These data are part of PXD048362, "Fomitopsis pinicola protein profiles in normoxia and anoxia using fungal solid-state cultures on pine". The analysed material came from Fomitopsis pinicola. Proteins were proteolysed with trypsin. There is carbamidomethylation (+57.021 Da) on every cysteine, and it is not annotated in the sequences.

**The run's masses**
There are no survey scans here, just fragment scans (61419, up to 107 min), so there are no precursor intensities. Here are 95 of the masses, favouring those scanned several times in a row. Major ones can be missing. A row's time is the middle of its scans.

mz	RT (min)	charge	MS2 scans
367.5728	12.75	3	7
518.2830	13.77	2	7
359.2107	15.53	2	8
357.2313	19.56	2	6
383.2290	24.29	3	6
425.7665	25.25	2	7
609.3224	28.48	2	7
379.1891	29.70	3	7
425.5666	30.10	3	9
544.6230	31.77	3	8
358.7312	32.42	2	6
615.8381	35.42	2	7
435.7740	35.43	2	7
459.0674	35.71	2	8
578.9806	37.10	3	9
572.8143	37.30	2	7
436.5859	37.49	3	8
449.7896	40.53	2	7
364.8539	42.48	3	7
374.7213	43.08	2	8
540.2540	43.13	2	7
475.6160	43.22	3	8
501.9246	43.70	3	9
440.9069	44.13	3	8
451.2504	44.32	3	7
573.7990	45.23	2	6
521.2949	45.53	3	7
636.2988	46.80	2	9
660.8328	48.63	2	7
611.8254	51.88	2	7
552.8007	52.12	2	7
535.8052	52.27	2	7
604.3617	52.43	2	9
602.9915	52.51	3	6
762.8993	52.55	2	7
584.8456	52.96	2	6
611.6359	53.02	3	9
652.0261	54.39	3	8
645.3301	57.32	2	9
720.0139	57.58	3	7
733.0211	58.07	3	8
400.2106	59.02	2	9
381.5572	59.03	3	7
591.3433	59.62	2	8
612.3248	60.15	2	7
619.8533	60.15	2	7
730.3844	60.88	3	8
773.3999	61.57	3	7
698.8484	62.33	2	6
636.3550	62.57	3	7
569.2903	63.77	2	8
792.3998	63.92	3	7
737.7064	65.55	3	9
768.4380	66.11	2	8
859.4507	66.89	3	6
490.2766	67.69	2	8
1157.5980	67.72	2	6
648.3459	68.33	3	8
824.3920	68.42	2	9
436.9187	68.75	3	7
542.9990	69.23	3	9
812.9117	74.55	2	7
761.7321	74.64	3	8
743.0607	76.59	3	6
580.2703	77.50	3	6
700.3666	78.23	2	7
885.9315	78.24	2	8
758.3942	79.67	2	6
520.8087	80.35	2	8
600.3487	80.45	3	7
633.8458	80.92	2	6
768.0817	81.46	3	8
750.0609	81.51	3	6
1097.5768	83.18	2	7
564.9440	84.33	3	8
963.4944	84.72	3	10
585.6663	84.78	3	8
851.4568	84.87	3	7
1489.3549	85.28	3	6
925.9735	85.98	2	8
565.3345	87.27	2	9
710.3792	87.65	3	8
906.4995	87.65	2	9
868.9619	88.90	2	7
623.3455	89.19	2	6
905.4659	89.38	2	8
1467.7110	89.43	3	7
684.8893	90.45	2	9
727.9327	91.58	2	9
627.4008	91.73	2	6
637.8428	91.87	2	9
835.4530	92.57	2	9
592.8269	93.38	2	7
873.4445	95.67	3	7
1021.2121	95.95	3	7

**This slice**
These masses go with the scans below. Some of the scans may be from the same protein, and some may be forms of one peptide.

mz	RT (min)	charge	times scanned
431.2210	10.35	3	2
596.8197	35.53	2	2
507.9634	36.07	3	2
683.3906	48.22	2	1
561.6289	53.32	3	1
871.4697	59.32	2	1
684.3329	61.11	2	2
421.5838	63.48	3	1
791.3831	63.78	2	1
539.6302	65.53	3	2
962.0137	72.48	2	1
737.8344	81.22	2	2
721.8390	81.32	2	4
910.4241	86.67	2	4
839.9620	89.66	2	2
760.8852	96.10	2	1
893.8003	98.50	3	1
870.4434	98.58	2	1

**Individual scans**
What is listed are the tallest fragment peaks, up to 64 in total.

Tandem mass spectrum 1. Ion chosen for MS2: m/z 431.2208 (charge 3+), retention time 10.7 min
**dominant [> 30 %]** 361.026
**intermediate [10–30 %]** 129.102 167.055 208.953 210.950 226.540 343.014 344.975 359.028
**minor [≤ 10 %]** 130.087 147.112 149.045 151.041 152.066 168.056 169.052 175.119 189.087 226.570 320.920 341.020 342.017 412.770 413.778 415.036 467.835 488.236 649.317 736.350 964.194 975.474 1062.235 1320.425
Proposed sequence: STKPAASGDDSKK, very likely, 90%
Protein: Histone H2B (FOMPIDRAFT_1029428, S8EBT4, Fomitopsis schrenkii)
Assigned peaks: 129.102: y1-H2O+ | 649.317: y6+ | 488.236: y10++ | 975.474: y10+ | 736.350: y7+ | 147.112: y1+ | 130.087: y1-NH3+ | 189.087: b2+

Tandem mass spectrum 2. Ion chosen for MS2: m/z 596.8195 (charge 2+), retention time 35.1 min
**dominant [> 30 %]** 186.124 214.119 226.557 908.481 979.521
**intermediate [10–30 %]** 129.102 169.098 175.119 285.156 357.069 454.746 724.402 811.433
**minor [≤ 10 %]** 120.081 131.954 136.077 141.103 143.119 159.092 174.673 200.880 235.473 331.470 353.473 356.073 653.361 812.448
Proposed sequence: NVAPSATYTLR, near certain, 99%
Protein: MHD domain-containing protein (FOMPIDRAFT_1047112, S8EDP1, Fomitopsis schrenkii)
Assigned peaks: 908.481: y8+ | 186.124: a2+ | 214.119: b2+ | 979.521: y9+ | 811.433: y7+ | 454.746: y8++ | 285.156: b3+ | 175.119: y1+ | 169.098: int AP | 724.402: y6+ | 141.103: int AP-CO | 136.077: Imm-Y | 653.361: y5+

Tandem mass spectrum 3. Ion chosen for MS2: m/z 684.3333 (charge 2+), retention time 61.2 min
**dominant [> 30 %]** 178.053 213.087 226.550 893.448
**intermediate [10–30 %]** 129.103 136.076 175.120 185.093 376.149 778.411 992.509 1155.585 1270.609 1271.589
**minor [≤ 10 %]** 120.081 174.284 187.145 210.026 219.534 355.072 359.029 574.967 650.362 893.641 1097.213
Proposed sequence: PDYVDQNFLTR, near certain, 99%
Protein: Alpha-L-rhamnosidase six-hairpin glycosidase domain-containing protein (FOMPIDRAFT_145400, S8DQD7, Fomitopsis schrenkii)
Assigned peaks: 893.448: y7+ | 213.087: b2+ | 1155.585: y9+ | 992.509: y8+ | 376.149: b3+ | 1270.609: y10+ | 185.093: a2+ | 136.076: Imm-Y | 778.411: y6+ | 175.120: y1+ | 120.081: Imm-F | 650.362: y5+

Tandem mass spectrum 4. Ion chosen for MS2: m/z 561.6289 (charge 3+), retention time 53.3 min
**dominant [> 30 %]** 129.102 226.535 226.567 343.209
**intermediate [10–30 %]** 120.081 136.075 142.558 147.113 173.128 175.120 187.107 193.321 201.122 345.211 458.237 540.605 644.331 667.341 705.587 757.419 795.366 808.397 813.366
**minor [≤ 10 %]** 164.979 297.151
Proposed sequence: TSTGHDLTILSVDPAR, very likely, 90%
Protein: Mmc1 C-terminal domain-containing protein (FOMPIDRAFT_131792, S8EJU8, Fomitopsis schrenkii)
Assigned peaks: 343.209: y3+ | 644.331: y6+ | 175.120: y1+ | 757.419: y7+ | 795.366: b8-H2O+ | 458.237: y4+ | 813.366: b8+

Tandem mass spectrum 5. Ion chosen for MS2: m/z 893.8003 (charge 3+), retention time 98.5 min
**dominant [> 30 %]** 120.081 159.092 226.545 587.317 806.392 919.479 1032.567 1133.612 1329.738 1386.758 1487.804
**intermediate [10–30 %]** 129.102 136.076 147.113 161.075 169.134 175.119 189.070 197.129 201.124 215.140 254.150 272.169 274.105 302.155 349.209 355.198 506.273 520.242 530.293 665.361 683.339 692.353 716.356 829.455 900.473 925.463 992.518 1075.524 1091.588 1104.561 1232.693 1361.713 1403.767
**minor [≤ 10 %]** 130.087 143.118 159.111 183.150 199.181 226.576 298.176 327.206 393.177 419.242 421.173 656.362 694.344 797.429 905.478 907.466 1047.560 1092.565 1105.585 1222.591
Proposed sequence: SVWPGDLGISLSTQFVSTNDIITTK, very likely, 90%
Protein: Alpha-L-rhamnosidase six-hairpin glycosidase domain-containing protein (FOMPIDRAFT_145400, S8DQD7, Fomitopsis schrenkii)
Assigned peaks: 120.081: Imm-F | 159.092: Imm-W | 1091.588: y10+ | 129.102: y1-H2O+ | 992.518: y9+ | 147.113: y1+ | 925.463: b9+ | 349.209: y3+ | 1105.585: y21++ | 130.087: y1-NH3+ | 905.478: y8+ | 907.466: b9-H2O+ | 159.111: a2+

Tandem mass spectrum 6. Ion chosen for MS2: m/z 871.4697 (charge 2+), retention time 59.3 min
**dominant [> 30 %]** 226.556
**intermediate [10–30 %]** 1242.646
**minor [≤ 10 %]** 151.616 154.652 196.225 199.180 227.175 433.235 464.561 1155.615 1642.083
Proposed sequence: LIATTSSGTASIYTLSR, toss-up, 60%
Protein: Lethal giant larvae (Lgl)-like C-terminal domain-containing protein (FOMPIDRAFT_1028166, S8EFK2, Fomitopsis schrenkii), if the peptide is right
Assigned peaks: 1242.646: y12+ | 199.180: a2+ | 1155.615: y11+ | 227.175: b2+

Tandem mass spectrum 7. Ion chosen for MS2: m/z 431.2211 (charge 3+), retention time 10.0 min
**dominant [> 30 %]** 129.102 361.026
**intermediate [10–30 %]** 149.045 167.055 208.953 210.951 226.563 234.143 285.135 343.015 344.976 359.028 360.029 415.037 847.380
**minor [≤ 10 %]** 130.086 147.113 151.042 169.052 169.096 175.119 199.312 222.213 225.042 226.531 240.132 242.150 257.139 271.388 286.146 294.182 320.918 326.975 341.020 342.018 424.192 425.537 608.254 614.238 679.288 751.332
Proposed sequence: KSTKPAASGDDSK, very likely, 90%
Protein: Histone H2B (FOMPIDRAFT_1029428, S8EBT4, Fomitopsis schrenkii)
Assigned peaks: 129.102: y1-H2O+ | 234.143: y2+ | 847.380: y9+ | 147.113: y1+ | 608.254: y6+ | 679.288: y7+ | 130.086: y1-NH3+ | 424.192: y9++

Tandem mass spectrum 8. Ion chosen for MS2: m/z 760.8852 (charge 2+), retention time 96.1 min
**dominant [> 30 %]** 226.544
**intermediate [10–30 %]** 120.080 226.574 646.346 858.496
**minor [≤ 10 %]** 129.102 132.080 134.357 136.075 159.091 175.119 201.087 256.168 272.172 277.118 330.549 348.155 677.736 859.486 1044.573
Proposed sequence: EAFEWVLGEIEAK, very likely, 90%
Protein: DNA-directed RNA polymerase subunit (FOMPIDRAFT_152872, S8F8U5, Fomitopsis schrenkii)
Assigned peaks: 120.080: Imm-F | 858.496: y8+ | 646.346: y6+ | 1044.573: y9+ | 201.087: b2+ | 159.091: Imm-W | 348.155: b3+ | 129.102: y1-H2O+

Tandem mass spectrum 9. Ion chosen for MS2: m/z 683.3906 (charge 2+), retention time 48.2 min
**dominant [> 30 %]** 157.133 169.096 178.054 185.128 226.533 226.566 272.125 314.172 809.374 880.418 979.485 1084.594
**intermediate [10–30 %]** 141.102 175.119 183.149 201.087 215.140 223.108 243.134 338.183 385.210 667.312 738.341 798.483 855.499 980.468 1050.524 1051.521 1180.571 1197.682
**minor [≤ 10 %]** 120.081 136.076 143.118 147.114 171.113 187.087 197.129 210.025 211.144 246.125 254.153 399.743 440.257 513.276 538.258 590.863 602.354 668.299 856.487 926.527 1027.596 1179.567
Proposed sequence: APIGTAGPVLVDGAK, near certain, 99%
Protein: Alpha-L-rhamnosidase six-hairpin glycosidase domain-containing protein (FOMPIDRAFT_145400, S8DQD7, Fomitopsis schrenkii)
Assigned peaks: 1084.594: y12+ | 169.096: b2+ | 141.102: a2+ | 855.499: y9+ | 798.483: y8+ | 1197.682: y13+ | 926.527: y10+ | 1027.596: y11+ | 602.354: y6+ | 399.743: y8++ | 147.114: y1+ | 440.257: b5+

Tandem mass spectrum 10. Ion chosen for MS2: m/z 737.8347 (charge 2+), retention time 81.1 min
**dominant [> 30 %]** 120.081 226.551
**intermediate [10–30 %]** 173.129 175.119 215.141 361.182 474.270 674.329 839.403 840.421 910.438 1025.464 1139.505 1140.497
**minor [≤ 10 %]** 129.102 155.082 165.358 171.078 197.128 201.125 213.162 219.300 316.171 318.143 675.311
Proposed sequence: STFNDAFW[Dioxidation]LADR, very likely, 90%
Protein: Alpha-L-rhamnosidase six-hairpin glycosidase domain-containing protein (FOMPIDRAFT_145400, S8DQD7, Fomitopsis schrenkii)
Assigned peaks: 120.081: Imm-F | 175.119: y1+ | 839.403: y6+ | 1025.464: y8+ | 474.270: y4+ | 1139.505: y9+ | 910.438: y7+ | 674.329: y5-H2O+ | 361.182: y3+ | 675.311: y5-NH3+ | 318.143: b3-H2O+ | 171.078: b2-H2O+

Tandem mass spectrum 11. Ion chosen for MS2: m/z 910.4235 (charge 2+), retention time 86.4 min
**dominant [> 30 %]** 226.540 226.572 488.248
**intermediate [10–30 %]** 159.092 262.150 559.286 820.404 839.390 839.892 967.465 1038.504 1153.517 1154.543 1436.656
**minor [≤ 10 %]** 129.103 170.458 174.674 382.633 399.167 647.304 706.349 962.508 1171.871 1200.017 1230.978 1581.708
Proposed sequence: AAPSGPWDAFNFAPESR, near certain, 99%
Protein: Alpha-L-rhamnosidase six-hairpin glycosidase domain-containing protein (FOMPIDRAFT_145400, S8DQD7, Fomitopsis schrenkii)
Assigned peaks: 488.248: y4+ | 1038.504: y9+ | 839.892: y15++ isotope | 1153.517: y10+ | 967.465: y8+ | 559.286: y5+ | 839.390: y15++ | 820.404: y7+ | 159.092: Imm-W | 1436.656: y12+ | 262.150: y2+ | 706.349: y6+ | 399.167: int PWD

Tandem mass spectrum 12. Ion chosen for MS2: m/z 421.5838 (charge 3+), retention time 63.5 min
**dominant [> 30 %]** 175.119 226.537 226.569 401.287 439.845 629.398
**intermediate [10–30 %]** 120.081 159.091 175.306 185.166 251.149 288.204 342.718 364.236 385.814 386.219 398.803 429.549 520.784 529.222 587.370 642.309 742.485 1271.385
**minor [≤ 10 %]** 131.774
Proposed sequence: LHLQSPWLLR, near certain, 99%
Protein: DNA-directed RNA polymerase subunit (FOMPIDRAFT_152872, S8F8U5, Fomitopsis schrenkii)
Assigned peaks: 401.287: y3+ | 175.119: y1+ | 251.149: b2+ | 587.370: y4+ | 159.091: Imm-W | 364.236: b3+ | 288.204: y2+ | 342.718: y5++

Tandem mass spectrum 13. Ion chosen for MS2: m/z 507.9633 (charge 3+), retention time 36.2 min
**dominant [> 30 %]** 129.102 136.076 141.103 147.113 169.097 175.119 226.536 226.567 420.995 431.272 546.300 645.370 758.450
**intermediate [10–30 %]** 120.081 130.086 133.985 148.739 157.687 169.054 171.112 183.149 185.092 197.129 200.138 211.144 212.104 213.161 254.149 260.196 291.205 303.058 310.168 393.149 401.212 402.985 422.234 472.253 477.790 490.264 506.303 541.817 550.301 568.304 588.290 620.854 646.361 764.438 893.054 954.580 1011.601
Compared with scan 9, this peptide measures about 156.10 Da heavier. Recurring here: that scan's b2+. Moved by the same mass, divided by the ion's charge: that scan's y6+ to 758.450 (y7+ here), y8+ to 954.580 (y9+ here), y8++ to 477.790 (y9++ here), y9+ to 1011.601 (y10+ here).
Proposed sequence: APIGTAGPVLVDGAKR, near certain, 99%
Protein: Alpha-L-rhamnosidase six-hairpin glycosidase domain-containing protein (FOMPIDRAFT_145400, S8DQD7, Fomitopsis schrenkii)
Assigned peaks: 546.300: y5+ | 169.097: b2+ | 645.370: y6+ | 758.450: y7+ | 431.272: y4+ | 175.119: y1+ | 141.103: a2+ | 620.854: y13++ | 506.303: y10++ | 183.149: int PI-CO | 954.580: y9+ | 764.438: b9+ | 254.149: int GPV | 550.301: b7-H2O+ | 541.817: y11++ | 477.790: y9++ | 197.129: int PV | 568.304: b7+ | 200.138: int AK | 211.144: int PI | 1011.601: y10+ | 213.161: int VL | 171.112: int IG | 422.234: b5-H2O+

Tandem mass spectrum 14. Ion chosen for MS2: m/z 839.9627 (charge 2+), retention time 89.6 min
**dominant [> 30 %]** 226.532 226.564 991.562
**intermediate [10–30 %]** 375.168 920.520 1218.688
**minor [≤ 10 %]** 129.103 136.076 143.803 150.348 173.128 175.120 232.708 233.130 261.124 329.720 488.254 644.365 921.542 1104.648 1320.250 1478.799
Proposed sequence: VTPYNIAYLQELVR, near certain, 99%
Protein: DNA-directed RNA polymerase subunit (FOMPIDRAFT_152872, S8F8U5, Fomitopsis schrenkii)
Assigned peaks: 991.562: y8+ | 375.168: int PYN | 920.520: y7+ | 1218.688: y10+ | 173.128: a2+ | 1104.648: y9+ | 1478.799: y12+ | 488.254: int PYNI | 644.365: y5+ | 136.076: Imm-Y | 175.120: y1+

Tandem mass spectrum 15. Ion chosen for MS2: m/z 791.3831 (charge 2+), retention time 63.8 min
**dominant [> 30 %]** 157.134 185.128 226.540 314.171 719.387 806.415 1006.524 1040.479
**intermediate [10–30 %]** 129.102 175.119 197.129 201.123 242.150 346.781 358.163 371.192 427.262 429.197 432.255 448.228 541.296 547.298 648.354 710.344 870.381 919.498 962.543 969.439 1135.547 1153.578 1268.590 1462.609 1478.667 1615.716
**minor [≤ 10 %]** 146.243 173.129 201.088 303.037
Proposed sequence: ALEDIAVCYDGTVR, near certain, 99%
Protein: DNA-directed RNA polymerase subunit (FOMPIDRAFT_152872, S8F8U5, Fomitopsis schrenkii)
Assigned peaks: 157.134: a2+ | 185.128: b2+ | 1040.479: y9+ | 314.171: b3+ | 870.381: y7+ | 969.439: y8+ | 175.119: y1+ | 432.255: y4+ | 429.197: b4+ | 1268.590: y11+ | 1135.547: y10-H2O+ | 710.344: y6+

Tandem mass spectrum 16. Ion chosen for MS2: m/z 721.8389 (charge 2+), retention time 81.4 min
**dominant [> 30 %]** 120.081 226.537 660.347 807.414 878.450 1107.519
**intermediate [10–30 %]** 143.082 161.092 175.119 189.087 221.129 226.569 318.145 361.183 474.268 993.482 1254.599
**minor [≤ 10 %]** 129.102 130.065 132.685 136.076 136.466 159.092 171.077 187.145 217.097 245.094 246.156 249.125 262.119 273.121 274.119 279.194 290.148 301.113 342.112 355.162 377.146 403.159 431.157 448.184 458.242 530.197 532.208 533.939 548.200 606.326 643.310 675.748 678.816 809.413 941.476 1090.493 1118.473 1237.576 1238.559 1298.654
Compared with scan 10, the neutral mass is about 31.99 Da lighter. The peaks in common include scan 10's y1+, y3+ and y4+. Shifted by that mass: scan 10's y6+ to 807.414, y7+ to 878.450, y8+ to 993.482, y9+ to 1107.519.
Proposed sequence: STFNDAFWLADR, near certain, 99%
Protein: Alpha-L-rhamnosidase six-hairpin glycosidase domain-containing protein (FOMPIDRAFT_145400, S8DQD7, Fomitopsis schrenkii)
Assigned peaks: 120.081: Imm-F | 807.414: y6+ | 660.347: y5+ | 1107.519: y9+ | 878.450: y7+ | 175.119: y1+ | 993.482: y8+ | 474.268: y4+ | 1254.599: y10+ | 361.183: y3+ | 221.129: int TF-CO | 161.092: a2+ | 189.087: b2+ | 318.145: b3-H2O+ | 262.119: int FN | 377.146: int FND | 290.148: y2+ | 171.077: b2-H2O+ | 159.092: Imm-W | 249.125: int TF | 1090.493: y9-NH3+ | 301.113: int NDA | 448.184: int FNDA | 1237.576: y10-NH3+ | 548.200: b5-NH3+ | 273.121: y2-NH3+

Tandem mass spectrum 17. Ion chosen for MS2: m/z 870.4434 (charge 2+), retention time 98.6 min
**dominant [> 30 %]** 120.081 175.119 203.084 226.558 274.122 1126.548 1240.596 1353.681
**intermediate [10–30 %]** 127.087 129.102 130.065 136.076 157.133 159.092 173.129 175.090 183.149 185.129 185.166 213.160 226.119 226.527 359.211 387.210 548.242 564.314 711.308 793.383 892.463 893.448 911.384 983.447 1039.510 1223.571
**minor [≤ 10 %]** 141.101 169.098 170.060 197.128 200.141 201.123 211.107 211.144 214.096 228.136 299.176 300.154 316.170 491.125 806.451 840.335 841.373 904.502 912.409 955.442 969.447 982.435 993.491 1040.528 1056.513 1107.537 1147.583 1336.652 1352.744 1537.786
Proposed sequence: AMAILNSFVNDIFER, near certain, 99%
Protein: Histone H2B (FOMPIDRAFT_1029428, S8EBT4, Fomitopsis schrenkii)
Assigned peaks: 274.122: b3+ | 1240.596: y10+ | 1353.681: y11+ | 203.084: b2+ | 175.119: y1+ | 1126.548: y9+ | 120.081: Imm-F | 892.463: y7+ | 387.210: b4+ | 793.383: y6+ | 157.133: int AI-CO | 1039.510: y8+ | 564.314: y4+ | 1223.571: y10-NH3+ | 185.129: int AI | 359.211: a4+ | 175.090: a2+ | 1336.652: y11-NH3+ | 1537.786: y13+ | 228.136: int LN | 316.170: int MAI | 200.141: int LN-CO

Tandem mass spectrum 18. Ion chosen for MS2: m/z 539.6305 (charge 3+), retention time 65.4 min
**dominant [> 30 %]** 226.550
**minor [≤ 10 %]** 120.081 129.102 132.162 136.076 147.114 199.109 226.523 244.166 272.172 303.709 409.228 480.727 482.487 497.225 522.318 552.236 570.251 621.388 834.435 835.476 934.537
Proposed sequence: TPGADQIVDVVIHPR, near certain, 99%
Protein: Lethal giant larvae (Lgl)-like C-terminal domain-containing protein (FOMPIDRAFT_1028166, S8EFK2, Fomitopsis schrenkii)
Assigned peaks: 835.476: y7+ | 522.318: y4+ | 409.228: y3+ | 272.172: y2+ | 621.388: y5+ | 934.537: y8+ | 570.251: b6+ | 552.236: b6-H2O+ | 199.109: b2+

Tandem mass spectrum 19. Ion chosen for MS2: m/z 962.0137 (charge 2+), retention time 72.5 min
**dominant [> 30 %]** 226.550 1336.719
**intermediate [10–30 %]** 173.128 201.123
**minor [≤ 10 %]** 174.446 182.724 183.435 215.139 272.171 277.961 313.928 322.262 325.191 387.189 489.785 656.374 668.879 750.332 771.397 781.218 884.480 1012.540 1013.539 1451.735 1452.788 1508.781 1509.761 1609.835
Proposed sequence: TVITGDPNLQLDEVGVPR, near certain, 99%
Protein: DNA-directed RNA polymerase subunit (FOMPIDRAFT_152872, S8F8U5, Fomitopsis schrenkii)
Assigned peaks: 1336.719: y12+ | 201.123: b2+ | 173.128: a2+ | 1013.539: y9+ isotope | 1508.781: y14+ | 272.171: y2+ | 1012.540: y9+ | 215.139: int IT | 387.189: int ITGD | 771.397: y7+ | 884.480: y8+ | 656.374: y6+ | 1451.735: y13+

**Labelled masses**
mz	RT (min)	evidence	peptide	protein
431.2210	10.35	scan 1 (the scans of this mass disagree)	STKPAASGDDSKK	Histone H2B (S8EBT4)
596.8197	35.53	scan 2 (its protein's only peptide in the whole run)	NVAPSATYTLR	MHD domain-containing protein (S8EDP1) (rests on one peptide)
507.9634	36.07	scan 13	APIGTAGPVLVDGAKR	Alpha-L-rhamnosidase six-hairpin glycosidase domain-containing protein (S8DQD7)
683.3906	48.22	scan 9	APIGTAGPVLVDGAK	Alpha-L-rhamnosidase six-hairpin glycosidase domain-containing protein (S8DQD7)
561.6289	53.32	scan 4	TSTGHDLTILSVDPAR	Mmc1 C-terminal domain-containing protein (S8EJU8)
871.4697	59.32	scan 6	LIATTSSGTASIYTLSR (uncertain)	Lethal giant larvae (Lgl)-like C-terminal domain-containing protein (S8EFK2), if the peptide is right
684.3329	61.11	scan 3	PDYVDQNFLTR	Alpha-L-rhamnosidase six-hairpin glycosidase domain-containing protein (S8DQD7)
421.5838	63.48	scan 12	LHLQSPWLLR	DNA-directed RNA polymerase subunit (S8F8U5)
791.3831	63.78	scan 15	ALEDIAVCYDGTVR	DNA-directed RNA polymerase subunit (S8F8U5)
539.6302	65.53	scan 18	TPGADQIVDVVIHPR	Lethal giant larvae (Lgl)-like C-terminal domain-containing protein (S8EFK2)
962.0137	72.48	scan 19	TVITGDPNLQLDEVGVPR	DNA-directed RNA polymerase subunit (S8F8U5)
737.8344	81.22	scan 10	STFNDAFW[Dioxidation]LADR	Alpha-L-rhamnosidase six-hairpin glycosidase domain-containing protein (S8DQD7)
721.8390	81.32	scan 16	STFNDAFWLADR	Alpha-L-rhamnosidase six-hairpin glycosidase domain-containing protein (S8DQD7)
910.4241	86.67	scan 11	AAPSGPWDAFNFAPESR	Alpha-L-rhamnosidase six-hairpin glycosidase domain-containing protein (S8DQD7)
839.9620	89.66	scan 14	VTPYNIAYLQELVR	DNA-directed RNA polymerase subunit (S8F8U5)
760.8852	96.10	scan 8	EAFEWVLGEIEAK	DNA-directed RNA polymerase subunit (S8F8U5)
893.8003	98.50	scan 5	SVWPGDLGISLSTQFVSTNDIITTK	Alpha-L-rhamnosidase six-hairpin glycosidase domain-containing protein (S8DQD7)
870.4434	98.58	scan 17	AMAILNSFVNDIFER	Histone H2B (S8EBT4)

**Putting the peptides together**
- Scans 1, 7 and 17: 3 peptides of Histone H2B (FOMPIDRAFT_1029428, S8EBT4, Fomitopsis schrenkii). These scans cover residues 32-45 and 76-90 of its 145 residues.
- Scans 3, 5, 9, 10, 11, 13 and 16: 6 peptides of Alpha-L-rhamnosidase six-hairpin glycosidase domain-containing protein (FOMPIDRAFT_145400, S8DQD7, Fomitopsis schrenkii). These scans cover residues 19-35, 192-202, 235-250, 253-277 and 420-431 of its 672 residues.
- Scans 8, 12, 14, 15 and 19: 5 peptides of DNA-directed RNA polymerase subunit (FOMPIDRAFT_152872, S8F8U5, Fomitopsis schrenkii). These scans cover residues 361-378, 390-403, 853-866, 1051-1063 and 1196-1205 of its 1734 residues.